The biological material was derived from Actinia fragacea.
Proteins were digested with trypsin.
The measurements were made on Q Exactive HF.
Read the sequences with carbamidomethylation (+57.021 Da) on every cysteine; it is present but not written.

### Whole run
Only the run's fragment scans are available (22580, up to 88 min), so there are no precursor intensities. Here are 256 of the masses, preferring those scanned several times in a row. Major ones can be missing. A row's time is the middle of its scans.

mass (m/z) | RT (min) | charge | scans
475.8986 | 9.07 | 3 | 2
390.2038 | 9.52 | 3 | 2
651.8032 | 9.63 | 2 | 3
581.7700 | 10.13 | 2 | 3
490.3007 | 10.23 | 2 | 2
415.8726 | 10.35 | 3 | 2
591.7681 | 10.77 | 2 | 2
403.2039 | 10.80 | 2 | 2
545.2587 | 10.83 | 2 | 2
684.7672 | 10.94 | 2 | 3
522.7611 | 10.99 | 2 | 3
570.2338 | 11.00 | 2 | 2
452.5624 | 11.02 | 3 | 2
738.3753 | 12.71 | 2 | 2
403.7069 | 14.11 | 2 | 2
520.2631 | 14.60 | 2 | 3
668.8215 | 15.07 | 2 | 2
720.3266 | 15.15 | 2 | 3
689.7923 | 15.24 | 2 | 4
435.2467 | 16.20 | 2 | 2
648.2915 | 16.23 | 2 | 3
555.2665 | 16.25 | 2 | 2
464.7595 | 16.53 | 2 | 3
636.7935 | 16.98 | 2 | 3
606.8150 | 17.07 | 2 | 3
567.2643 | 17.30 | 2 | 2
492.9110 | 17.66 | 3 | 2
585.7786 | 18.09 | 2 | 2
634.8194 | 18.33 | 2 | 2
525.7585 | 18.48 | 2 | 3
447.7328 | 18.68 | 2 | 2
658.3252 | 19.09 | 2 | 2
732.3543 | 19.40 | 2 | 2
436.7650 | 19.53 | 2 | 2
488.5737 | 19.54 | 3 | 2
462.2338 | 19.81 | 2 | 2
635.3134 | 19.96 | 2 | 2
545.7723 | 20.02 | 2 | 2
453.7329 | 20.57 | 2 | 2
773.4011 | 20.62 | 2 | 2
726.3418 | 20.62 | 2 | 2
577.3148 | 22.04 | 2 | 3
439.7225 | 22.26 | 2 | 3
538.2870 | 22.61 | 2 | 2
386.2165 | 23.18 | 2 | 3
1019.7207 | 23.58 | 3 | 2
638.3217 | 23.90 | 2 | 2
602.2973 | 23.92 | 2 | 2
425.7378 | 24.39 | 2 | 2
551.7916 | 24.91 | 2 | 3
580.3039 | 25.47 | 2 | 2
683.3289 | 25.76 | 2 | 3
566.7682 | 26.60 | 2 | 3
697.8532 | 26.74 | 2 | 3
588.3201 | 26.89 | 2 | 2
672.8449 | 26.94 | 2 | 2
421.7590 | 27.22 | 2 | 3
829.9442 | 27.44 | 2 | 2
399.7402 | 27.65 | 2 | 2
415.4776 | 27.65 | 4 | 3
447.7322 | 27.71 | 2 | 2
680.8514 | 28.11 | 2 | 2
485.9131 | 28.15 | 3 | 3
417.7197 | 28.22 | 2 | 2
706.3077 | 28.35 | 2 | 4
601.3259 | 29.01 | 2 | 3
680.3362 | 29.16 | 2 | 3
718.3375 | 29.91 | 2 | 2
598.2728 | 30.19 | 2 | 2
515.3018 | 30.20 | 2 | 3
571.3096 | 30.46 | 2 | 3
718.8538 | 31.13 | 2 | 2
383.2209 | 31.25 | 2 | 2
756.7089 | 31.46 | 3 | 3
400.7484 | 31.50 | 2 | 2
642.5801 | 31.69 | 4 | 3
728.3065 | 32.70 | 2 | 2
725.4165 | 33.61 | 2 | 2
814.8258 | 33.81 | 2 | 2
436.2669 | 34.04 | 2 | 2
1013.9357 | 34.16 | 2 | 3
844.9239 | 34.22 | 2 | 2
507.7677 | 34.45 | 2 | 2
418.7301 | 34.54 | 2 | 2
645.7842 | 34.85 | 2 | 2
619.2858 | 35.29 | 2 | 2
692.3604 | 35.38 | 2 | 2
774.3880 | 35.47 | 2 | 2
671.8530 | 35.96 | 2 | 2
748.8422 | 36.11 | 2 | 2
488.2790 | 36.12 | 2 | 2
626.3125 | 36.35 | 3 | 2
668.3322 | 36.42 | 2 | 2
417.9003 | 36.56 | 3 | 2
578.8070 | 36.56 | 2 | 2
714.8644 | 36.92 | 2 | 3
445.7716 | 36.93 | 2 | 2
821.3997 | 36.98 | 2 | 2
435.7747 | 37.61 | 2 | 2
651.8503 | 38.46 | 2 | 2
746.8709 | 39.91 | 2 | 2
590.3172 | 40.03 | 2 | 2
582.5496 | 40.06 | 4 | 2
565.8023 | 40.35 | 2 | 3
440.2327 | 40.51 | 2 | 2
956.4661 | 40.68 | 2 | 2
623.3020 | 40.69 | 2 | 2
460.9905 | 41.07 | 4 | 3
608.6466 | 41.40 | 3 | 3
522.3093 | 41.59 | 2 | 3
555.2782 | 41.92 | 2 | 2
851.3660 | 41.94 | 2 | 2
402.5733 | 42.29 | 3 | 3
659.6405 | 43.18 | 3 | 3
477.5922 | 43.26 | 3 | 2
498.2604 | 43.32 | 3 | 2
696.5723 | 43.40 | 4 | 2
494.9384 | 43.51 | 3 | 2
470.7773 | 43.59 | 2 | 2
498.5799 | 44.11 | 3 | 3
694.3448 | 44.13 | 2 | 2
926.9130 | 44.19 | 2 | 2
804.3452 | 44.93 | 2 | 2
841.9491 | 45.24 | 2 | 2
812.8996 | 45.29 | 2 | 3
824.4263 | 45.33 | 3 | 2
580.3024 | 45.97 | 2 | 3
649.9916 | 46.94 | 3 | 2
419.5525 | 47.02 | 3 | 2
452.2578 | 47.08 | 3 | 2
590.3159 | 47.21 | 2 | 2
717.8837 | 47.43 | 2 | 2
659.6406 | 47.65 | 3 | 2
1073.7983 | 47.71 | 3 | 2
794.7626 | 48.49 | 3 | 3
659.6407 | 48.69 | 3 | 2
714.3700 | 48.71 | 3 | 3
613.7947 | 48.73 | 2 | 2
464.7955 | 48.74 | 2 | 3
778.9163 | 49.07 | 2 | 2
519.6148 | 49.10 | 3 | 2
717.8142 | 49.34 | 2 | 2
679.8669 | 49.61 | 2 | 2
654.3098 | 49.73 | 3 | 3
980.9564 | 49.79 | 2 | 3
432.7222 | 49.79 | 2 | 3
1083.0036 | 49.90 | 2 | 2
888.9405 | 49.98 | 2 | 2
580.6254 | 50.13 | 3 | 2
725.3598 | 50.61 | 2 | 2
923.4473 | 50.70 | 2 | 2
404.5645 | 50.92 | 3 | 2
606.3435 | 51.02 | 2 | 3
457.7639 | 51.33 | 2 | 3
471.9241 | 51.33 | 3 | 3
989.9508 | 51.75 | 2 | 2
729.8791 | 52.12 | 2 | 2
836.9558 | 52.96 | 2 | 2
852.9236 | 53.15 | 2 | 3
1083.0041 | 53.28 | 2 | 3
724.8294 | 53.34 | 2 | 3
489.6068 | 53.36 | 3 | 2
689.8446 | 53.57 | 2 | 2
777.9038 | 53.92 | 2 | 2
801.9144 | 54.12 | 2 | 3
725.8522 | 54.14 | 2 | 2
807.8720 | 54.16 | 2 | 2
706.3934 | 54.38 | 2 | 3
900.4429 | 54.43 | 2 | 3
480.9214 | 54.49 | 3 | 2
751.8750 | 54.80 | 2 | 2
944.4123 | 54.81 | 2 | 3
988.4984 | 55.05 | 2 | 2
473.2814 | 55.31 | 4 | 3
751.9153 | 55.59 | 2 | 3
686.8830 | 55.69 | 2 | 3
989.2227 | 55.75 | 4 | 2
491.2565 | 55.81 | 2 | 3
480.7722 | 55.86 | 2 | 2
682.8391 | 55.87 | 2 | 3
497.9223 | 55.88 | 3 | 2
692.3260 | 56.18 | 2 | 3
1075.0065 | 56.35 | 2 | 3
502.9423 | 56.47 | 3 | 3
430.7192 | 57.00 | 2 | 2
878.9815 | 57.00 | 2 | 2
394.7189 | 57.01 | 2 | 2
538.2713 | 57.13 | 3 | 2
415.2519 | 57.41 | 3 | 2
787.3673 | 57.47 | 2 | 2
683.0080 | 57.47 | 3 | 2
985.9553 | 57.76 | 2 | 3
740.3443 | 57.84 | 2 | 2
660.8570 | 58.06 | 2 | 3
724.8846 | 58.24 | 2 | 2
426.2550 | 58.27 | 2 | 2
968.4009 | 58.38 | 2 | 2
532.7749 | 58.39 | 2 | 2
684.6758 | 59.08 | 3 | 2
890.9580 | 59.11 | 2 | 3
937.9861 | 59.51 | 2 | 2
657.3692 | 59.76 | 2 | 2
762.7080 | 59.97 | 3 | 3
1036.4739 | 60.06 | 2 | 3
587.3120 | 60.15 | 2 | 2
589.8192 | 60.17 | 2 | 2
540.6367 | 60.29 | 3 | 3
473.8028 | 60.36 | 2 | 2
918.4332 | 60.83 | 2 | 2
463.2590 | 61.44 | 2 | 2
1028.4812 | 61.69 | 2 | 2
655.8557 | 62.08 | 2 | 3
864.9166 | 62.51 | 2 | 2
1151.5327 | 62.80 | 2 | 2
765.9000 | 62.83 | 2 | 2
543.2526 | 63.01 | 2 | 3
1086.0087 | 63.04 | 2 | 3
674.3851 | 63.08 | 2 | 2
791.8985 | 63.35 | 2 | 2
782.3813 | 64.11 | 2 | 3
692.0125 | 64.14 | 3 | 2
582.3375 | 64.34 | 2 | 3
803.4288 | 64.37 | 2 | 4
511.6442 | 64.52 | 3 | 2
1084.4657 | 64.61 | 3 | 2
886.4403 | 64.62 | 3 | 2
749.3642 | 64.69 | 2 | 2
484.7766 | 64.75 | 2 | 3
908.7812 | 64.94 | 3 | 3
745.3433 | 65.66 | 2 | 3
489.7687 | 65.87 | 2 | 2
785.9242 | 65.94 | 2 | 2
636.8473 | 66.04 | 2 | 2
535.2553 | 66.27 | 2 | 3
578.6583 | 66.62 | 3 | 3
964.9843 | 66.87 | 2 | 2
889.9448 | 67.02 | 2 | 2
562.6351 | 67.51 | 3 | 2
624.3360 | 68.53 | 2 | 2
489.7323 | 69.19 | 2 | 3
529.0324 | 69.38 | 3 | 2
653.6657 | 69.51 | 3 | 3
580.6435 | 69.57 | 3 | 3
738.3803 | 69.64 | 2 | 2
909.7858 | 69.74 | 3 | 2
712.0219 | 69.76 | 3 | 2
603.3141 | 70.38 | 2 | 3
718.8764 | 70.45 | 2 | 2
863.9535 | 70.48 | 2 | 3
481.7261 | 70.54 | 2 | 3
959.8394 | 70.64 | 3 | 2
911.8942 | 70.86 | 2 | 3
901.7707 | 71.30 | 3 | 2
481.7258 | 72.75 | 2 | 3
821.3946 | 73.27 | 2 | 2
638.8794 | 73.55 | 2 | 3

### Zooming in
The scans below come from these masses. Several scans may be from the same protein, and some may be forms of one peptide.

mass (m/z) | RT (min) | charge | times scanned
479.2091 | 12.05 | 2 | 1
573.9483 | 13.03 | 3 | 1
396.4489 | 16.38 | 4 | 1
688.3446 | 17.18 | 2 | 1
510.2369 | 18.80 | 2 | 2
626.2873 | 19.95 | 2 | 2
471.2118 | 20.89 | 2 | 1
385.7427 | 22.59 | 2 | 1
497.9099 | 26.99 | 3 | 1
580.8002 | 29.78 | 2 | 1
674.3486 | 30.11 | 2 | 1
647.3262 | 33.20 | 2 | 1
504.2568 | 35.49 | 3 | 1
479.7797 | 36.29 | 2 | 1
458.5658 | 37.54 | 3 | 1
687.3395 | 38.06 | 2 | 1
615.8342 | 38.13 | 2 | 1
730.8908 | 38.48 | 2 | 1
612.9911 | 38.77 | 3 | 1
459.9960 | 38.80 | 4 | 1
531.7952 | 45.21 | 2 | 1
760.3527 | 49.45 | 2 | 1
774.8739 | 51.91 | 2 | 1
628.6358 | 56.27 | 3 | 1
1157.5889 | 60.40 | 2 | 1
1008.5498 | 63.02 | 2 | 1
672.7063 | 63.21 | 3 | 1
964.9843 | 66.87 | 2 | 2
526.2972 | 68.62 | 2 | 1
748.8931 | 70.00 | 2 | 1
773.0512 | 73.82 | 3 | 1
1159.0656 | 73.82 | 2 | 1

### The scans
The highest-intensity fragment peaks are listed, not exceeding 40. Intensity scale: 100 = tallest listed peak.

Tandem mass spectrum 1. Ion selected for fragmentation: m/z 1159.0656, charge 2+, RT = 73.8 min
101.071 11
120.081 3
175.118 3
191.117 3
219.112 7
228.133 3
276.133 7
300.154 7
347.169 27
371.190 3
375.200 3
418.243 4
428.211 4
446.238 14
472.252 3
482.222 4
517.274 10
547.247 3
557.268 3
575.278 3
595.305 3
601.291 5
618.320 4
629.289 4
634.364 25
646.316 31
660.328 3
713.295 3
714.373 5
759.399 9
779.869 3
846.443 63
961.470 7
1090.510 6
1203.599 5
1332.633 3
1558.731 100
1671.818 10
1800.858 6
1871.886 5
Explained peaks: 175.118: y1+, 634.364: y6+, 846.443: y8+, 961.470: y9+, 1090.510: y10+, 1203.599: y11+, 1332.633: y12+, 1558.731: y14+, 779.869: y14++, 1671.818: y15+, 1800.858: y16+, 1871.886: y17+, 219.112: b2+, 347.169: b3+, 446.238: b4+, 517.274: b5+, 646.316: b6+, 759.399: b7+, 629.289: b6-NH3+, 191.117: a2+, 418.243: a4+, 618.320: a6+, 228.133: int. QV, 276.133: int. FQ, 300.154: int. VAE, 375.200: int. FQV, 428.211: int. QVAE, 713.295: int. PEEIED, 101.071: imm Q, 120.081: imm F
Matches:
1. AFQVAEIPEEIEDPDGGVFVR (prob. 0.99)

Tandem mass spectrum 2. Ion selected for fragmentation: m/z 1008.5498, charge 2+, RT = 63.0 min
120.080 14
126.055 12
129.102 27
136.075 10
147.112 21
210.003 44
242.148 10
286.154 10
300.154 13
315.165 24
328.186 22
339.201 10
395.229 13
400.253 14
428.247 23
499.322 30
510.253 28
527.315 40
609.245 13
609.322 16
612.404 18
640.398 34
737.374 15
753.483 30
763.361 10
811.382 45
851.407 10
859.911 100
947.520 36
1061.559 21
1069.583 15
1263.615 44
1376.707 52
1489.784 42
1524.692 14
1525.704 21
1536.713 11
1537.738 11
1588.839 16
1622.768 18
Explained peaks: 147.112: y1+, 395.229: y3+, 510.253: y4+, 609.322: y5+, 737.374: y6+, 947.520: y8+, 1061.559: y9+, 1263.615: y11+, 1376.707: y12+, 1489.784: y13+, 1588.839: y14+, 315.165: b3+, 428.247: b4+, 527.315: b5+, 640.398: b6+, 753.483: b7+, 1069.583: b10+, 129.102: y1-H2O+, 400.253: a4+, 499.322: a5+, 612.404: a6+, 242.148: int. LQ, 300.154: int. ADL, 328.186: int. DLV, 339.201: int. PLQ, 120.080: imm F
Matches:
1. KADLVILSDNPLQVDTFK (prob. 0.99)

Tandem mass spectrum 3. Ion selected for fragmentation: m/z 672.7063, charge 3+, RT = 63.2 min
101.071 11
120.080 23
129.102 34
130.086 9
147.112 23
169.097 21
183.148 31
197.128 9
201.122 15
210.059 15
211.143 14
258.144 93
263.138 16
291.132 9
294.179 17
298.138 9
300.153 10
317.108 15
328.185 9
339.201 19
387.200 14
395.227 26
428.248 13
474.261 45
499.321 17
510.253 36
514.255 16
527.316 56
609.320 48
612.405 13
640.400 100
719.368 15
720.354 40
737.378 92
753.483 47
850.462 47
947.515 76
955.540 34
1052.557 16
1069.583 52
The same neutral mass as scan 2, in a different charge state and at about the same time. Shared peaks include that scan's b7+, b10+, y1+, y3+, y4+, y5+, y6+ and y8+.
Explained peaks: 147.112: y1+, 294.179: y2+, 395.227: y3+, 510.253: y4+, 609.320: y5+, 737.378: y6+, 850.462: y7+, 947.515: y8+, 474.261: y8++, 428.248: b4+, 527.316: b5+, 640.400: b6+, 753.483: b7+, 955.540: b9+, 1069.583: b10+, 129.102: y1-H2O+, 130.086: y1-NH3+, 719.368: y6-H2O+, 720.354: y6-NH3+, 298.138: b3-NH3+, 1052.557: b10-NH3+, 499.321: a5+, 612.405: a6+, 183.148: int. PL-CO, 201.122: int. LS, 211.143: int. PL, 300.153: int. ADL, 317.108: int. SDN, 328.185: int. DLV, 339.201: int. PLQ, 101.071: imm Q, 120.080: imm F
Matches:
1. KADLVILSDNPLQVDTFK (prob. 0.99)

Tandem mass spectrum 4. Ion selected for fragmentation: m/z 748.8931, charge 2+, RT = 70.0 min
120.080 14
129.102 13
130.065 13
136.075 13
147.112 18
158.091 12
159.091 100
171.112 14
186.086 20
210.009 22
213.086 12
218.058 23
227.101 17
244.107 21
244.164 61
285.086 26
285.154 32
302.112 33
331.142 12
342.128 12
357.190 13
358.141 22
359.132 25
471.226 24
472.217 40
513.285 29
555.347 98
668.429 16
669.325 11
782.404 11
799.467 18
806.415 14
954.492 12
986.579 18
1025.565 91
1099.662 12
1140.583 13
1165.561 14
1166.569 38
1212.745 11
Explained peaks: 147.112: y1+, 244.164: y2+, 555.347: y5+, 668.429: y6+, 799.467: y7+, 1025.565: y9+, 513.285: y9++, 1140.583: y10+, 171.112: b2+, 357.190: b3+, 472.217: b4+, 129.102: y1-H2O+, 213.086: int. DP, 227.101: int. PE, 244.107: int. GW, 302.112: int. WD, 342.128: int. DPE, 358.141: int. PEM, 359.132: int. GWD, 471.226: int. PEMI, 669.325: int. PEMIPT, 159.091: imm W
Matches:
1. LGWDPEMIPTLPK (prob. 0.99)

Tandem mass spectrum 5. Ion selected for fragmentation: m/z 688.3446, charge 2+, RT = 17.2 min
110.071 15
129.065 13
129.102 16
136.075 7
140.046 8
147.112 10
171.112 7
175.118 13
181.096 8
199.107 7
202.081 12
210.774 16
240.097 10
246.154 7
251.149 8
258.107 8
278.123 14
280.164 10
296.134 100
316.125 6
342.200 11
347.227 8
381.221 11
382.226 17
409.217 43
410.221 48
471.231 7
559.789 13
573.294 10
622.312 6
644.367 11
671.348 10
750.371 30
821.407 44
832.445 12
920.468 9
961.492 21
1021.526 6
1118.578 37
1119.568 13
Explained peaks: 175.118: y1+, 622.312: y6+, 750.371: y8+, 821.407: y9+, 920.468: y10+, 1021.526: y11+, 1118.578: y12+, 559.789: y12++, 258.107: b2+, 240.097: b2-H2O+
Matches:
1. EQPTVAGATSTASR (prob. 0.99)

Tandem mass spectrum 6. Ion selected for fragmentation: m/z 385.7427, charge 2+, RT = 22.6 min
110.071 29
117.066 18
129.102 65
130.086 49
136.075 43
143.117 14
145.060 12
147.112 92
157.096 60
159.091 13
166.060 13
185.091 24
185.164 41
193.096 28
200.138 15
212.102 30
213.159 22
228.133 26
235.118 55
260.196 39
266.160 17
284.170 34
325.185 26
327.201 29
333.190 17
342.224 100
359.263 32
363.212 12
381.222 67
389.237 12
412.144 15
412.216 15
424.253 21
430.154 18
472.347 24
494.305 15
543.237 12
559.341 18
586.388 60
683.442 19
Explained peaks: 147.112: y1+, 260.196: y2+, 359.263: y3+, 472.347: y4+, 586.388: y5+, 683.442: y6+, 342.224: y6++, 185.091: b2+, 412.216: b4+, 129.102: y1-H2O+, 130.086: y1-NH3+, 157.096: a2+, 185.164: int. IV-CO, 200.138: int. NI-CO, 212.102: int. PN, 213.159: int. IV, 228.133: int. NI, 325.185: int. PNI, 327.201: int. NIV, 424.253: int. PNIV
Matches:
1. SPNIVLK (prob. 0.98)

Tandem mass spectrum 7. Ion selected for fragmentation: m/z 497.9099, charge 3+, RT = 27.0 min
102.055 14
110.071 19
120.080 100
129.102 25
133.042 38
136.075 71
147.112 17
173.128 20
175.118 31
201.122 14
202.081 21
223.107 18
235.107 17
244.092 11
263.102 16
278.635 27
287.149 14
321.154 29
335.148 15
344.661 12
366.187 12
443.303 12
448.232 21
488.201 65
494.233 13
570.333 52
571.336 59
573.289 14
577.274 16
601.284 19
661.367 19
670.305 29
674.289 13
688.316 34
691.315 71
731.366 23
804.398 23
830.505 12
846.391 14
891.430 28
Explained peaks: 175.118: y1+, 335.148: y2+, 448.232: y3+, 577.274: y4+, 691.315: y5+, 804.398: y6+, 891.430: y7+, 488.201: b4+, 601.284: b5+, 688.316: b6+, 344.661: b6++, 674.289: y5-NH3+, 670.305: b6-H2O+, 573.289: a5+, 102.055: imm E, 133.042: imm C(cam)
Matches:
1. RGCNISINEICR (prob. 0.99)

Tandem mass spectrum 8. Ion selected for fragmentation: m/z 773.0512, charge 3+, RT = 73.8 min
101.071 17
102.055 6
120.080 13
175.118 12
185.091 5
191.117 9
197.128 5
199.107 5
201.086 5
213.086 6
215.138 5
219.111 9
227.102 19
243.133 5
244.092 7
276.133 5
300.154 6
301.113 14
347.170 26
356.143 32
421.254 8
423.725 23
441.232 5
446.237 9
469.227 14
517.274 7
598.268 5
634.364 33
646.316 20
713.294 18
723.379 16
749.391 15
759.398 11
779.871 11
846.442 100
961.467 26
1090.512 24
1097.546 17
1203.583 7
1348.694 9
Same neutral mass as scan 1, at another charge and at about the same time. Shared peaks include that scan's b6+, b7+, y1+, y6+, y8+, y9+, y10+ and y14++.
Explained peaks: 175.118: y1+, 421.254: y3+, 634.364: y6+, 749.391: y7+, 846.442: y8+, 423.725: y8++, 961.467: y9+, 1090.512: y10+, 779.871: y14++, 219.111: b2+, 347.170: b3+, 446.237: b4+, 517.274: b5+, 646.316: b6+, 759.398: b7+, 191.117: a2+, 185.091: int. DP-CO, 199.107: int. PE-CO, 201.086: int. AE, 213.086: int. DP, 215.138: int. EI-CO, 227.102: int. PE, 243.133: int. EI, 276.133: int. FQ, 300.154: int. VAE, 356.143: int. PEE, 469.227: int. EIPE, 598.268: int. PEEIE, 713.294: int. PEEIED, 101.071: imm Q, 102.055: imm E, 120.080: imm F
Matches:
1. AFQVAEIPEEIEDPDGGVFVR (prob. 0.99)

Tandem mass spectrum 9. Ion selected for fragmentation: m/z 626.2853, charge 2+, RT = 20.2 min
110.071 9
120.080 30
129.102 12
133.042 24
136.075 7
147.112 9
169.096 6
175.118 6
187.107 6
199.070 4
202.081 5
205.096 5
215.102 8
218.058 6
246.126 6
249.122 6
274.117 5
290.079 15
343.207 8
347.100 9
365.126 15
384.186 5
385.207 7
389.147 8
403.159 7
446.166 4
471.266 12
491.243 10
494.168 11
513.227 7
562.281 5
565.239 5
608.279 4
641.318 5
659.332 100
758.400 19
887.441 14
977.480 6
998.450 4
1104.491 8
Explained peaks: 147.112: y1+, 491.243: y4+, 562.281: y5+, 659.332: y6+, 758.400: y7+, 887.441: y8+, 1104.491: y10+, 205.096: b2+, 365.126: b3+, 494.168: b4+, 129.102: y1-H2O+, 641.318: y6-H2O+, 169.096: int. PA, 218.058: int. GC, 290.079: int. CE, 347.100: int. GCE, 384.186: int. PASQ, 389.147: int. CEV, 446.166: int. GCEV, 513.227: int. PASQE, 120.080: imm F, 133.042: imm C(cam)
Matches:
1. FGCEVPASQEK (prob. 0.99)

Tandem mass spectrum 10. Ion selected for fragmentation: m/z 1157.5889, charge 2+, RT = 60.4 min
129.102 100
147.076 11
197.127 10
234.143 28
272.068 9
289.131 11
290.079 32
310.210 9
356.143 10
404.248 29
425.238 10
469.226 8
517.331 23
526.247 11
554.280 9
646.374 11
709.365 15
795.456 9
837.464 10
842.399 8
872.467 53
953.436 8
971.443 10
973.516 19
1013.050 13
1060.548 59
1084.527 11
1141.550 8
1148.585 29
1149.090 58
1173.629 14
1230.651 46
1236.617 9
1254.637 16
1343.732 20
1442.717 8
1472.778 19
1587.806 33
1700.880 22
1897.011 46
Explained peaks: 234.143: y2+, 404.248: y4+, 517.331: y5+, 646.374: y6+, 872.467: y8+, 973.516: y9+, 1060.548: y10+, 1173.629: y11+, 1230.651: y12+, 1343.732: y13+, 1472.778: y14+, 1587.806: y15+, 1700.880: y16+, 1897.011: y18+, 1013.050: y19++, 290.079: b2+, 842.399: b7+, 971.443: b8+, 1084.527: b9+, 1141.550: b10+, 1254.637: b11+, 1442.717: b13+, 129.102: y1-H2O+, 272.068: b2-H2O+, 709.365: b6-H2O+, 953.436: b8-H2O+, 1236.617: b11-H2O+, 1148.585: parent-H2O++, 197.127: int. PV, 289.131: int. CK, 310.210: int. PVI, 356.143: int. PEE, 425.238: int. PVID, 469.226: int. PEEL, 526.247: int. PEELG, 554.280: int. PVIDE, 1149.090: parent-H2O++ 13C
Matches:
1. ECKPVIDELGISTPEELGISK (prob. 0.90)

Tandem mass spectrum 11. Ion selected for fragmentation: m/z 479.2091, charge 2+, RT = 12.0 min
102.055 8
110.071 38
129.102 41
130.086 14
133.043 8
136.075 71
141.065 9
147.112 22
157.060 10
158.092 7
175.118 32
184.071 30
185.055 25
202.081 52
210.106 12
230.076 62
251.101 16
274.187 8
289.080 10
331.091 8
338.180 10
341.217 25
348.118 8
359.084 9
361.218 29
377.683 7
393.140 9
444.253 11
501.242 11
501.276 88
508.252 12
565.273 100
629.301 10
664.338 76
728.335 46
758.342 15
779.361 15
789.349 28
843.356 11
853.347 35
Explained peaks: 175.118: y1+, 274.187: y2+, 361.218: y3+, 508.252: y4+, 565.273: y5+, 728.335: y6+, 843.356: y7+, 230.076: b2+, 393.140: b3+, 158.092: y1-NH3+, 444.253: y4-CH4SO+, 501.276: y5-CH4SO+, 664.338: y6-CH4SO+, 779.361: y7-CH4SO+, 202.081: a2+, 136.075: imm Y
Matches:
1. NDYGM[Oxidation]SVR (prob. 0.99)

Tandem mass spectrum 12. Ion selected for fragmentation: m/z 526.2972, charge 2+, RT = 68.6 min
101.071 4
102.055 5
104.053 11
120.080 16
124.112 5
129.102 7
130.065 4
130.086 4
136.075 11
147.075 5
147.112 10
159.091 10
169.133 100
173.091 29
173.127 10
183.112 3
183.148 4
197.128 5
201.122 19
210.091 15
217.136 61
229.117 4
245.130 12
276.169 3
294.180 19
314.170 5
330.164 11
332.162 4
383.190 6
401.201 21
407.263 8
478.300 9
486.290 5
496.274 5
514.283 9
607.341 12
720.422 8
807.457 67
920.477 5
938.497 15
Explained peaks: 147.112: y1+, 294.180: y2+, 407.263: y3+, 478.300: y4+, 607.341: y5+, 720.422: y6+, 807.457: y7+, 938.497: y8+, 245.130: b2+, 332.162: b3+, 129.102: y1-H2O+, 130.086: y1-NH3+, 276.169: y2-H2O+, 920.477: y8-H2O+, 217.136: a2+, 173.127: int. SL-CO, 183.112: int. SL-H2O, 201.122: int. SL, 314.170: int. LEA, 330.164: int. SLE, 401.201: int. SLEA, 102.055: imm E, 104.053: imm M, 120.080: imm F
Matches:
1. LMSLEALFK (prob. 0.99)

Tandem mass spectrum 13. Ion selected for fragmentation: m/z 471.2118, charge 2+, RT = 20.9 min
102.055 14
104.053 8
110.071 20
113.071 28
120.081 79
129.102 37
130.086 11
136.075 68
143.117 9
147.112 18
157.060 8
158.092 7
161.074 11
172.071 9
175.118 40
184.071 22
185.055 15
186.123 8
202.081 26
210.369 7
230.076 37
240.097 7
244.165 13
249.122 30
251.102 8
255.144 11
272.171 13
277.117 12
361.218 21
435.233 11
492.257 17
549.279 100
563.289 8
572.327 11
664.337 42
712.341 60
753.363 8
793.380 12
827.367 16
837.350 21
Relative to scan 11, this peptide measures about 15.99 Da lighter. Shared peaks include scan 11's b2+, y1+ and y3+. Shifted by that mass: scan 11's y4+ to 492.257, y5+ to 549.279, y6+ to 712.341, y7+ to 827.367.
Explained peaks: 175.118: y1+, 361.218: y3+, 492.257: y4+, 549.279: y5+, 712.341: y6+, 827.367: y7+, 230.076: b2+, 158.092: y1-NH3+, 202.081: a2+, 104.053: imm M, 136.075: imm Y
Matches:
1. NDYGMSVR (prob. 0.99)

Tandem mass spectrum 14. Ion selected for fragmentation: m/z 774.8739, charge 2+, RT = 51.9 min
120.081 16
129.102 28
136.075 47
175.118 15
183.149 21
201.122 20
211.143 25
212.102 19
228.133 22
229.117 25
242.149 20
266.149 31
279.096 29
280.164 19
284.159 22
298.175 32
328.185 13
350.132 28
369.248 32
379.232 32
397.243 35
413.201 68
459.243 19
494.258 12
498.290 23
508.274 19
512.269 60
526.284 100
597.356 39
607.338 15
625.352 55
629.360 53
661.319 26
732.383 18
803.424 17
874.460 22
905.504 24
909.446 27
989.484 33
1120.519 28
Explained peaks: no ion series assigned
Matches: unknown

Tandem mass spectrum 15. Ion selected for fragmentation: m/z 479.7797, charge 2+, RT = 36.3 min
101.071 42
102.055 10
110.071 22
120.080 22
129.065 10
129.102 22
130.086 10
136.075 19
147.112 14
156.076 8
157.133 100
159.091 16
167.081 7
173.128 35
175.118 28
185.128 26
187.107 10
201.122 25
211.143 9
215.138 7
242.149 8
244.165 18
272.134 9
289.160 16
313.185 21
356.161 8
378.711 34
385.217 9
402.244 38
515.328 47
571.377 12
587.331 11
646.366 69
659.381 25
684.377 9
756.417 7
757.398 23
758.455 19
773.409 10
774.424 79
Explained peaks: 175.118: y1+, 289.160: y2+, 402.244: y3+, 515.328: y4+, 646.366: y5+, 774.424: y6+, 185.128: b2+, 313.185: b3+, 272.134: y2-NH3+, 385.217: y3-NH3+, 757.398: y6-NH3+, 157.133: a2+, 242.149: int. IQ, 101.071: imm Q
Matches:
1. AIQMILNR (prob. 0.99)

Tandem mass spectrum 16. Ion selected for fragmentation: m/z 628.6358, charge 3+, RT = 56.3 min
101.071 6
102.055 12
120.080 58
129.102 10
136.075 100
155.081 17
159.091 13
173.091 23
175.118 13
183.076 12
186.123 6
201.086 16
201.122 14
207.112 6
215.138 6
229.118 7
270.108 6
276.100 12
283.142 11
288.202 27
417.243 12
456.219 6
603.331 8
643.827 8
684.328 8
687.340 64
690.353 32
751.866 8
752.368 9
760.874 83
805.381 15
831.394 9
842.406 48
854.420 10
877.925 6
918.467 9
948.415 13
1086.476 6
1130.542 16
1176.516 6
Explained peaks: 175.118: y1+, 288.202: y2+, 417.243: y3+, 690.353: y5+, 805.381: y6+, 918.467: y7+, 1130.542: y9+, 643.827: y10++, 687.340: y11++, 760.874: y12++, 842.406: y13++, 877.925: y14++, 201.086: b2+, 751.866: y12-H2O++, 752.368: y12-NH3++, 183.076: b2-H2O+, 948.415: b8-H2O+, 1176.516: b10-H2O+, 102.055: a1+, 173.091: a2+, 201.122: int. DI-CO, 229.118: int. DI, 456.219: int. SRPD, 120.080: imm F, 136.075: imm Y, 159.091: imm W
Matches:
1. EAYFSRPDIDSWELR (prob. 0.99)

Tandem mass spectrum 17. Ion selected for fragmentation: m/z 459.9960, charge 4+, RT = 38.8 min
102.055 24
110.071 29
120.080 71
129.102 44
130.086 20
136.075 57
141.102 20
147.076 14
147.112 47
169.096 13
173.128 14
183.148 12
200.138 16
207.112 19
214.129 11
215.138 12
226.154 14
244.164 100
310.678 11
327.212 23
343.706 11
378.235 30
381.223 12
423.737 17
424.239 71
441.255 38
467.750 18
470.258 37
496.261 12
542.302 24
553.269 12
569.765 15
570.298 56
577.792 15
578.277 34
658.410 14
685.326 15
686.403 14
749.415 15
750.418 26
Explained peaks: 147.112: y1+, 244.164: y2+, 470.258: y4+, 467.750: y8++, 496.261: y9++, 577.792: y10++, 214.129: b2+, 327.212: b3+, 441.255: b4+, 570.298: b5+, 578.277: b10++, 129.102: y1-H2O+, 130.086: y1-NH3+, 226.154: y2-H2O+, 553.269: b5-NH3+, 569.765: b10-NH3++, 542.302: a5+, 102.055: imm E, 110.071: imm H, 136.075: imm Y
Matches:
1. RGLNELYGHDLVPEPK (prob. 0.99)

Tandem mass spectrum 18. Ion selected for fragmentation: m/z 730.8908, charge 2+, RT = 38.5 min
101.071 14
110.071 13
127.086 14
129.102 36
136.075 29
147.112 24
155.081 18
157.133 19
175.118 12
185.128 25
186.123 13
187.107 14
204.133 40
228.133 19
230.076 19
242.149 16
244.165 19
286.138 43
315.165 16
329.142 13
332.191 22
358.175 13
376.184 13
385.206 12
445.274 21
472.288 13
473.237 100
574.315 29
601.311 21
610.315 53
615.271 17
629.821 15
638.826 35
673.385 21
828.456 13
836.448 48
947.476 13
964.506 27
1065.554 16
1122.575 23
Explained peaks: 147.112: y1+, 204.133: y2+, 332.191: y3+, 445.274: y4+, 574.315: y5+, 673.385: y6+, 836.448: y7+, 964.506: y8+, 1065.554: y9+, 1122.575: y10+, 610.315: y11++, 638.826: y12++, 185.128: b2+, 242.149: b3+, 129.102: y1-H2O+, 186.123: y2-H2O+, 187.107: y2-NH3+, 315.165: y3-NH3+, 947.476: y8-NH3+, 601.311: y11-H2O++, 629.821: y12-H2O++, 157.133: a2+, 127.086: int. GP-CO, 155.081: int. GP, 101.071: imm Q, 136.075: imm Y
Matches:
1. LAGPGTQYVELQGK (prob. 0.99)

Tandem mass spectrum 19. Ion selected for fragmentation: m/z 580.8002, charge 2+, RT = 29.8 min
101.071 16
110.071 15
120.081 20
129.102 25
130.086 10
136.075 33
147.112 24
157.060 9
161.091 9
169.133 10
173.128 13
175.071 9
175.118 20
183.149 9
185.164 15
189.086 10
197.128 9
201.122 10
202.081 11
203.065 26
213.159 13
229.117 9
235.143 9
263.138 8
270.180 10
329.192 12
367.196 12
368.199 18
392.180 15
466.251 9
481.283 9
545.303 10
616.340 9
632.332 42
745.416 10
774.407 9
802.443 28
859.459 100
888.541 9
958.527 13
Explained peaks: 175.118: y1+, 545.303: y4+, 632.332: y5+, 745.416: y6+, 802.443: y7+, 859.459: y8+, 958.527: y9+, 203.065: b2+, 175.071: a2+, 101.071: imm Q
Matches:
1. SDVGGLSEQIR (prob. 0.99)

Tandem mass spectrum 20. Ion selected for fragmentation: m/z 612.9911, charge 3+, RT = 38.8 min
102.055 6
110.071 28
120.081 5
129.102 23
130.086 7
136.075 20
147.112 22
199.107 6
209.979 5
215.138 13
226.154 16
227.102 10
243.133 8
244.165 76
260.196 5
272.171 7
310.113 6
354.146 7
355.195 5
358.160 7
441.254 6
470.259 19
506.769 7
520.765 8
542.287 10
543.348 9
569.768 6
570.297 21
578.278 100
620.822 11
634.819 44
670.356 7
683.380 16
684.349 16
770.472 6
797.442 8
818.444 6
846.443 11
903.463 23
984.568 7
The same neutral mass as scan 17, at another charge and at about the same time. The peaks in common include scan 17's b4+, b5+, b10++, y1+, y2+ and y4+.
Explained peaks: 147.112: y1+, 244.165: y2+, 470.259: y4+, 797.442: y7+, 441.254: b4+, 570.297: b5+, 683.380: b6+, 846.443: b7+, 903.463: b8+, 520.765: b9++, 578.278: b10++, 634.819: b11++, 684.349: b12++, 129.102: y1-H2O+, 130.086: y1-NH3+, 226.154: y2-H2O+, 355.195: y3-H2O+, 569.768: b10-NH3++, 818.444: a7+, 199.107: int. PE-CO, 215.138: int. EL-CO, 227.102: int. PE, 243.133: int. EL, 310.113: int. GHD, 102.055: imm E, 110.071: imm H, 136.075: imm Y
Matches:
1. RGLNELYGHDLVPEPK (prob. 0.99)

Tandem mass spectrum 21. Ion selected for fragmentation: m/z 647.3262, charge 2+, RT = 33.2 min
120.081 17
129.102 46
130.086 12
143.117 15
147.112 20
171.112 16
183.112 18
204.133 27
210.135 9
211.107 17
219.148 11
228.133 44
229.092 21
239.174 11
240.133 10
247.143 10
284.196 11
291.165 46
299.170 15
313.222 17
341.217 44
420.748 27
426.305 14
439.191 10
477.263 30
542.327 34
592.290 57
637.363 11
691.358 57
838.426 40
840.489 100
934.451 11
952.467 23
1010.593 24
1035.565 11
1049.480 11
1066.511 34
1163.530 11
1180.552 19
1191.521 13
Explained peaks: 147.112: y1+, 204.133: y2+, 291.165: y3+, 477.263: y5+, 592.290: y6+, 691.358: y7+, 838.426: y8+, 952.467: y9+, 1066.511: y10+, 1180.552: y11+, 228.133: b2+, 129.102: y1-H2O+, 130.086: y1-NH3+, 934.451: y9-H2O+, 1049.480: y10-NH3+, 1163.530: y11-NH3+, 211.107: b2-NH3+, 439.191: b4-NH3+, 219.148: int. FV-CO, 229.092: int. NN, 247.143: int. FV, 120.081: imm F
Matches:
1. INNNFVDSVSGK (prob. 0.99)

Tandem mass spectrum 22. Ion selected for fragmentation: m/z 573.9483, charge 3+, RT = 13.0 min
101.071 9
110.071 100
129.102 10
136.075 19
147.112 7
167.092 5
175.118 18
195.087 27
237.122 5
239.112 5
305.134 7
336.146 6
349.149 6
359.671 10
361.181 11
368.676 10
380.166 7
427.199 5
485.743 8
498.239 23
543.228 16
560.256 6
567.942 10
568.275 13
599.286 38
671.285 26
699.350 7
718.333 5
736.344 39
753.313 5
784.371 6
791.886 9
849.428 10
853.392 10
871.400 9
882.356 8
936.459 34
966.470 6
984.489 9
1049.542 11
Explained peaks: 175.118: y1+, 361.181: y3+, 498.239: y4+, 599.286: y5+, 736.344: y6+, 368.676: y6++, 849.428: y7+, 936.459: y8+, 1049.542: y9+, 699.350: y12++, 791.886: y14++, 195.087: b2+, 380.166: b4+, 543.228: b5+, 671.285: b6+, 336.146: b6++, 784.371: b7+, 871.400: b8+, 984.489: b9+, 718.333: y6-H2O+, 359.671: y6-H2O++, 305.134: b3-H2O+, 853.392: b8-H2O+, 427.199: b8-H2O++, 966.470: b9-H2O+, 167.092: a2+, 567.942: parent-H2O+++, 568.275: parent-NH3+++, 239.112: int. HT, 349.149: int. QGY, 101.071: imm Q, 110.071: imm H, 136.075: imm Y
Matches:
1. HGQGYQISIHTHGER (prob. 0.99)

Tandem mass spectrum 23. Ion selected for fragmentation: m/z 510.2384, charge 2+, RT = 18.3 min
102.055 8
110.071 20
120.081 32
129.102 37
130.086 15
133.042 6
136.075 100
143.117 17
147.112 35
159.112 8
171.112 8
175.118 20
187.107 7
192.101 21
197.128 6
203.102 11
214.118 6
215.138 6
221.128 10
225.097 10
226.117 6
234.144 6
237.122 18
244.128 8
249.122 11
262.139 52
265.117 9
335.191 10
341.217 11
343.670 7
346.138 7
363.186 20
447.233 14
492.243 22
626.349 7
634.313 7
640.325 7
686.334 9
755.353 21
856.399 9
Explained peaks: 147.112: y1+, 234.144: y2+, 335.191: y3+, 640.325: y6+, 755.353: y7+, 856.399: y8+, 265.117: b2+, 129.102: y1-H2O+, 130.086: y1-NH3+, 237.122: a2+, 221.128: int. FT-CO, 249.122: int. FT, 120.081: imm F, 136.075: imm Y
Matches:
1. YTDASFTSK (prob. 0.99)

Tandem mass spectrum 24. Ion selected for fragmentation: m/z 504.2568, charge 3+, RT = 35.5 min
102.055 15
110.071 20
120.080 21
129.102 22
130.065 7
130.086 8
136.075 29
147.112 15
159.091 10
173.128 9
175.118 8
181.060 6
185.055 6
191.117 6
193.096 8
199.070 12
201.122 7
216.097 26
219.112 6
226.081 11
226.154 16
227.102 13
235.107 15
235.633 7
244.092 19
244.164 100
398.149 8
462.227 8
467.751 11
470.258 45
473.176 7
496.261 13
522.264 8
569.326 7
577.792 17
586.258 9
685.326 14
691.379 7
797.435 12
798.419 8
Compared with scan 20, the neutral mass is about 326.20 Da lighter. Shared peaks include scan 20's y1+, y2+, y4+ and y7+. Moved by the same mass: scan 20's b5+ to 244.092 (b2+ here).
Explained peaks: 147.112: y1+, 244.164: y2+, 470.258: y4+, 235.633: y4++, 569.326: y5+, 797.435: y7+, 467.751: y8++, 496.261: y9++, 577.792: y10++, 244.092: b2+, 129.102: y1-H2O+, 130.086: y1-NH3+, 226.154: y2-H2O+, 226.081: b2-H2O+, 216.097: a2+, 227.102: int. PE, 473.176: int. YGHD, 102.055: imm E, 110.071: imm H, 136.075: imm Y
Matches:
1. NELYGHDLVPEPK (prob. 0.99)

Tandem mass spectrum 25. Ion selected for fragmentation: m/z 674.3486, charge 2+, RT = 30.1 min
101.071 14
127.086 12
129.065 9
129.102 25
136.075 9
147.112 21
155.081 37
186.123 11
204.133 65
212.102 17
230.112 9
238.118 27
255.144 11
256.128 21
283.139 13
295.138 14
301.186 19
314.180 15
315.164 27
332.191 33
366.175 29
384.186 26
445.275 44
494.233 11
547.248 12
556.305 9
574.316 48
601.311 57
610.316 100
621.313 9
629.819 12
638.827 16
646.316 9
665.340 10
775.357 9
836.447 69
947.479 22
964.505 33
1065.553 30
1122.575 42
Compared with scan 18, the neutral mass is about 113.08 Da lighter. Recurring here: scan 18's y4+, y5+, y7+, y8+, y9+, y10+, y11++ and y12++. Moved by the same mass: that scan's b3+ to 129.065 (b2+ here).
Explained peaks: 147.112: y1+, 204.133: y2+, 332.191: y3+, 445.275: y4+, 574.316: y5+, 836.447: y7+, 964.505: y8+, 1065.553: y9+, 1122.575: y10+, 610.316: y11++, 638.827: y12++, 129.065: b2+, 283.139: b4+, 384.186: b5+, 129.102: y1-H2O+, 186.123: y2-H2O+, 314.180: y3-H2O+, 315.164: y3-NH3+, 556.305: y5-H2O+, 947.479: y8-NH3+, 601.311: y11-H2O++, 629.819: y12-H2O++, 366.175: b5-H2O+, 494.233: b6-H2O+, 101.071: a2+, 255.144: a4+, 665.340: parent-H2O++, 127.086: int. GP-CO, 155.081: int. GP, 212.102: int. GPG, 230.112: int. TQ, 238.118: int. PGT-H2O, 256.128: int. PGT, 547.248: int. PGTQY, 646.316: int. PGTQYV, 136.075: imm Y
Matches:
1. AGPGTQYVELQGK (prob. 0.99)

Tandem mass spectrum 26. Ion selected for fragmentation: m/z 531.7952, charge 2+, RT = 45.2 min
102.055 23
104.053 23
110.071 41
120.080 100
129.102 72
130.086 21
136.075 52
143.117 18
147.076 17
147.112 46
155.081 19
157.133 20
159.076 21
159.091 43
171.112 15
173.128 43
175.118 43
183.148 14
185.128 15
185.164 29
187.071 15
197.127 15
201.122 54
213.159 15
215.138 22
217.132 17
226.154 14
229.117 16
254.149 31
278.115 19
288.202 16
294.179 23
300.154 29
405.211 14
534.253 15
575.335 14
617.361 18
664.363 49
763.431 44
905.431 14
Explained peaks: 147.112: y1+, 294.179: y2+, 664.363: y5+, 763.431: y6+, 187.071: b2+, 300.154: b3+, 129.102: y1-H2O+, 130.086: y1-NH3+, 405.211: y3-H2O+, 534.253: y4-NH3+, 159.076: a2+, 102.055: imm E, 120.080: imm F
Matches:
1. ADIVLQEFK (prob. 0.99)

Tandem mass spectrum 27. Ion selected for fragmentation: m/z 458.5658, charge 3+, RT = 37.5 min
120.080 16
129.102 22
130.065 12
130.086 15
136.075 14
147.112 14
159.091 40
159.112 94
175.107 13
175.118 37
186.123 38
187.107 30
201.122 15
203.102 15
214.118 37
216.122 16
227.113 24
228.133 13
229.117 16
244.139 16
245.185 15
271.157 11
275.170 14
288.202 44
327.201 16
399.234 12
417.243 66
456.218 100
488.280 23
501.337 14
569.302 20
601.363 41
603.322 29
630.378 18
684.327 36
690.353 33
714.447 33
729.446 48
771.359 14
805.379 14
Relative to scan 16, the neutral mass is about 510.21 Da lighter. Recurring here: that scan's y1+, y2+, y3+, y5+ and y6+.
Explained peaks: 175.118: y1+, 288.202: y2+, 417.243: y3+, 603.322: y4+, 690.353: y5+, 805.379: y6+, 244.139: b2+, 456.218: b4+, 569.302: b5+, 684.327: b6+, 771.359: b7+, 399.234: y3-H2O+, 227.113: b2-NH3+, 201.122: int. DI-CO, 229.117: int. DI, 159.091: imm W
Matches:
1. SRPDIDSWELR (prob. 0.99)

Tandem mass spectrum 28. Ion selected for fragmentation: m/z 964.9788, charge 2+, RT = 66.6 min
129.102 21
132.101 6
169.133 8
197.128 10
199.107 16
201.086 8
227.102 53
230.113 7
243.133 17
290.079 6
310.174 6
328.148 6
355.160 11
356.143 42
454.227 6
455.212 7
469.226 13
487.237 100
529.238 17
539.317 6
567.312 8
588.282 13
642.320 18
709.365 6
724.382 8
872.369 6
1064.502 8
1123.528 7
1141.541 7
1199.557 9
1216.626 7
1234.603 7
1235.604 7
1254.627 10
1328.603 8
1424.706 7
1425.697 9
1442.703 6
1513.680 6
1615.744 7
Compared with scan 10, this peptide measures about 385.22 Da lighter. Recurring here: scan 10's b2+, b10+, b11+ and b13+. Moved by the same mass: that scan's y8+ to 487.237 (y4+ here), y9+ to 588.282 (y5+ here).
Explained peaks: 132.101: y1+, 487.237: y4+, 588.282: y5+, 290.079: b2+, 1141.541: b10+, 1254.627: b11+, 1442.703: b13+, 243.133: y2-H2O+, 469.226: y4-H2O+, 709.365: b6-H2O+, 1123.528: b10-H2O+, 1424.706: b13-H2O+, 1425.697: b13-NH3+, 328.148: int. TPE, 356.143: int. PEE
Matches:
1. ECKPVIDELGISTPEEL (prob. 0.90)

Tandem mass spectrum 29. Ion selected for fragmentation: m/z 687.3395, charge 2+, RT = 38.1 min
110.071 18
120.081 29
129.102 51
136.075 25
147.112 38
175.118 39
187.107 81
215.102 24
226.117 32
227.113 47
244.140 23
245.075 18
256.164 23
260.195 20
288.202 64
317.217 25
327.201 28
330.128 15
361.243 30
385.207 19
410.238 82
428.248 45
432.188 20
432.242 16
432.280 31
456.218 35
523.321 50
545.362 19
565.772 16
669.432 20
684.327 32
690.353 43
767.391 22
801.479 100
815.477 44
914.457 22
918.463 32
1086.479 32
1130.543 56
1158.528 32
Same neutral mass as scan 27, in a different charge state. Recurring here: scan 27's b2+, b4+, b6+, y1+, y2+ and y5+.
Explained peaks: 175.118: y1+, 288.202: y2+, 690.353: y5+, 918.463: y7+, 1130.543: y9+, 565.772: y9++, 244.140: b2+, 456.218: b4+, 684.327: b6+, 1086.479: b9+, 227.113: b2-NH3+
Matches:
1. SRPDIDSWELR (prob. 0.90)

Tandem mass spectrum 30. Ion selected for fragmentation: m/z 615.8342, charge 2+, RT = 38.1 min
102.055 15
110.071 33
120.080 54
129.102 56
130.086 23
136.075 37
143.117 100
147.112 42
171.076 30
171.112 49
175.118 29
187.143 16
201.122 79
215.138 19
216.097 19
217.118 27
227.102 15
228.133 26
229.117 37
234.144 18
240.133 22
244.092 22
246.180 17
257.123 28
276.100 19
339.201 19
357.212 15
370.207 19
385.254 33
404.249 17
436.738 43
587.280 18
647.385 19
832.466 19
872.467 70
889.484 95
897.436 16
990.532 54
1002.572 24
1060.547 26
Against scan 10, the neutral mass is about 1083.51 Da lighter. The peaks in common include that scan's y2+, y4+, y8+ and y10+.
Explained peaks: 147.112: y1+, 234.144: y2+, 404.249: y4+, 872.467: y8+, 436.738: y8++, 1060.547: y10+, 171.112: b2+, 129.102: y1-H2O+, 130.086: y1-NH3+, 217.118: y2-NH3+, 240.133: b3-H2O+, 143.117: a2+, 102.055: imm E
Matches:
1. GISTPEELGISK (prob. 0.90)

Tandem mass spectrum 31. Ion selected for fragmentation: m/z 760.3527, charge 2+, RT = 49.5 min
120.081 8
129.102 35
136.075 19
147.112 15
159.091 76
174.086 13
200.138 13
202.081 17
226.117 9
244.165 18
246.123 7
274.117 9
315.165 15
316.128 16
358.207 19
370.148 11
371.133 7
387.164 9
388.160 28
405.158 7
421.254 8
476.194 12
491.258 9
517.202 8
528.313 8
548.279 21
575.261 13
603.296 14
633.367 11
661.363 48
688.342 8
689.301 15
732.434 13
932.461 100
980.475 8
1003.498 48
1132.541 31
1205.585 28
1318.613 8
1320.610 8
Explained peaks: 147.112: y1+, 244.165: y2+, 358.207: y3+, 528.313: y5+, 688.342: y6+, 932.461: y8+, 1003.498: y9+, 1132.541: y10+, 1318.613: y11+, 202.081: b2+, 388.160: b3+, 517.202: b4+, 129.102: y1-H2O+, 370.148: b3-H2O+, 371.133: b3-NH3+, 174.086: a2+, 246.123: int. SW-CO, 274.117: int. SW, 316.128: int. WE, 387.164: int. WEA, 405.158: int. PFC, 476.194: int. APFC, 575.261: int. PFCAV, 689.301: int. PFCAVN, 120.081: imm F, 159.091: imm W
Matches:
1. NSWEAPFCAVNPK (prob. 0.99)

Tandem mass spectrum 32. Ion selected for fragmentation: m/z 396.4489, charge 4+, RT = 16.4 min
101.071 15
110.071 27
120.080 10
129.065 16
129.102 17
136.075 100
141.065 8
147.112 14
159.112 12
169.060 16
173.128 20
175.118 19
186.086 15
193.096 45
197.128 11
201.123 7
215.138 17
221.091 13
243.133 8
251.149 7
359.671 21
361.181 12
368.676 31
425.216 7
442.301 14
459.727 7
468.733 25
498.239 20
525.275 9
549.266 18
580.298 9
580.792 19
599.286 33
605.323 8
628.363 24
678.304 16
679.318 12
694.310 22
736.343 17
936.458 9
Compared with scan 22, this peptide measures about 137.06 Da lighter. Recurring here: that scan's y1+, y3+, y4+, y5+, y6+, y6++ and y8+.
Explained peaks: 175.118: y1+, 361.181: y3+, 498.239: y4+, 599.286: y5+, 736.343: y6+, 368.676: y6++, 425.216: y7++, 936.458: y8+, 468.733: y8++, 525.275: y9++, 186.086: b2+, 359.671: y6-H2O++, 459.727: y8-H2O++, 580.298: y10-H2O++, 580.792: y10-NH3++, 169.060: b2-NH3+, 173.128: int. IS-CO, 193.096: int. GY-CO, 201.123: int. IS, 221.091: int. GY, 251.149: int. IH, 101.071: imm Q, 110.071: imm H, 136.075: imm Y
Matches:
1. GQGYQISIHTHGER (prob. 0.99)

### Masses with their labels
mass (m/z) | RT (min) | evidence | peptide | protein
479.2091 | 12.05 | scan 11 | NDYGM[Oxidation]SVR | Cytochrome c oxidase subunit 5A, mitochondrial (A0A6P8GZ86)
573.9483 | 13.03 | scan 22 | HGQGYQISIHTHGER | Protein LONG AFTER FAR-RED 3-like (A0A6P8I8H4)
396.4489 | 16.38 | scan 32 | GQGYQISIHTHGER | Protein LONG AFTER FAR-RED 3-like (A0A6P8I8H4)
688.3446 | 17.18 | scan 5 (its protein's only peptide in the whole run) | EQPTVAGATSTASR | Plexin domain-containing protein 1-like isoform X1 (A0A6P8HND1) (rests on one peptide)
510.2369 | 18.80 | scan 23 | YTDASFTSK | Hephaestin-like protein isoform X1 (A0A6P8J5W3)
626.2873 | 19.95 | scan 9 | FGCEVPASQEK | Peptidyl-glycine alpha-amidating monooxygenase B-like isoform X1 (A0A6P8HEP5)
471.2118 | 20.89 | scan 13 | NDYGMSVR | Cytochrome c oxidase subunit 5A, mitochondrial (A0A6P8GZ86)
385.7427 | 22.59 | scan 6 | SPNIVLK | Aldehyde dehydrogenase, mitochondrial-like (A0A6P8H691)
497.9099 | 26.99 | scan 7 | RGCNISINEICR | Coronin (A0A6P8HXL0)
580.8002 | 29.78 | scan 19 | SDVGGLSEQIR | 26S proteasome regulatory subunit 10B (A0A6P8IIH2)
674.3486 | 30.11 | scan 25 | AGPGTQYVELQGK | Protein LONG AFTER FAR-RED 3-like (A0A6P8I8H4)
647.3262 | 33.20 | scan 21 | INNNFVDSVSGK | Aldehyde dehydrogenase, mitochondrial-like (A0A6P8H691)
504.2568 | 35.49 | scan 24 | NELYGHDLVPEPK | Cytochrome c oxidase subunit 5A, mitochondrial (A0A6P8GZ86)
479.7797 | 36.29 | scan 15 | AIQMILNR | Protein LONG AFTER FAR-RED 3-like (A0A6P8I8H4)
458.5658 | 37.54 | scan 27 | SRPDIDSWELR | Cytochrome c oxidase subunit 5A, mitochondrial (A0A6P8GZ86)
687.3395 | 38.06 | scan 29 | SRPDIDSWELR | Cytochrome c oxidase subunit 5A, mitochondrial (A0A6P8GZ86)
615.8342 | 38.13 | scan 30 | GISTPEELGISK | Cytochrome c oxidase subunit 5A, mitochondrial (A0A6P8GZ86)
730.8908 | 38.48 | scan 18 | LAGPGTQYVELQGK | Protein LONG AFTER FAR-RED 3-like (A0A6P8I8H4)
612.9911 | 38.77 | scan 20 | RGLNELYGHDLVPEPK | Cytochrome c oxidase subunit 5A, mitochondrial (A0A6P8GZ86)
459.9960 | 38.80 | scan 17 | RGLNELYGHDLVPEPK | Cytochrome c oxidase subunit 5A, mitochondrial (A0A6P8GZ86)
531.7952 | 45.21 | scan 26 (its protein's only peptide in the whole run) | ADIVLQEFK | Beta-parvin-like (A0A6P8HGM1) (rests on one peptide)
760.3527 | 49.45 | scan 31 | NSWEAPFCAVNPK | Coronin (A0A6P8HXL0)
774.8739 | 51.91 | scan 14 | unlabelled | -
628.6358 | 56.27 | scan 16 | EAYFSRPDIDSWELR | Cytochrome c oxidase subunit 5A, mitochondrial (A0A6P8GZ86)
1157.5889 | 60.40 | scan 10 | ECKPVIDELGISTPEELGISK | Cytochrome c oxidase subunit 5A, mitochondrial (A0A6P8GZ86)
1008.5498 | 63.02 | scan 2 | KADLVILSDNPLQVDTFK | Protein LONG AFTER FAR-RED 3-like (A0A6P8I8H4)
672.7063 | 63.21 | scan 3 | KADLVILSDNPLQVDTFK | Protein LONG AFTER FAR-RED 3-like (A0A6P8I8H4)
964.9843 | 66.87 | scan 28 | ECKPVIDELGISTPEEL | Cytochrome c oxidase subunit 5A, mitochondrial (A0A6P8GZ86)
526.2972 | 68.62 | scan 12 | LMSLEALFK | Coronin (A0A6P8HXL0)
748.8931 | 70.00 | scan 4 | LGWDPEMIPTLPK | Protein LONG AFTER FAR-RED 3-like (A0A6P8I8H4)
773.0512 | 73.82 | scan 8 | AFQVAEIPEEIEDPDGGVFVR | Protein LONG AFTER FAR-RED 3-like (A0A6P8I8H4)
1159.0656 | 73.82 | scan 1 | AFQVAEIPEEIEDPDGGVFVR | Protein LONG AFTER FAR-RED 3-like (A0A6P8I8H4)

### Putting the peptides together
- Scans 1, 2, 3, 4, 8, 15, 18, 22, 25 and 32: 8 peptides of Protein LONG AFTER FAR-RED 3-like (LOC116297301, A0A6P8I8H4, Actinia tenebrosa). These scans cover residues 78-91, 105-112, 151-163, 194-214, 392-406 and 564-581 of its 601 residues.
- Scans 6 and 21: 2 peptides of Aldehyde dehydrogenase, mitochondrial-like (LOC116289167, A0A6P8H691, Actinia tenebrosa). These scans cover residues 48-59 and 297-303 of its 524 residues.
- Scans 7, 12 and 31: 3 peptides of Coronin (LOC116293970, A0A6P8HXL0, Actinia tenebrosa). These scans cover residues 32-44, 320-331 and 385-393 of its 484 residues.
- Scans 10, 11, 13, 16, 17, 20, 24, 27, 28, 29 and 30: 8 peptides of Cytochrome c oxidase subunit 5A, mitochondrial (LOC116286447, A0A6P8GZ86, Actinia tenebrosa). These scans cover residues 44-74, 87-94 and 116-136 of its 136 residues.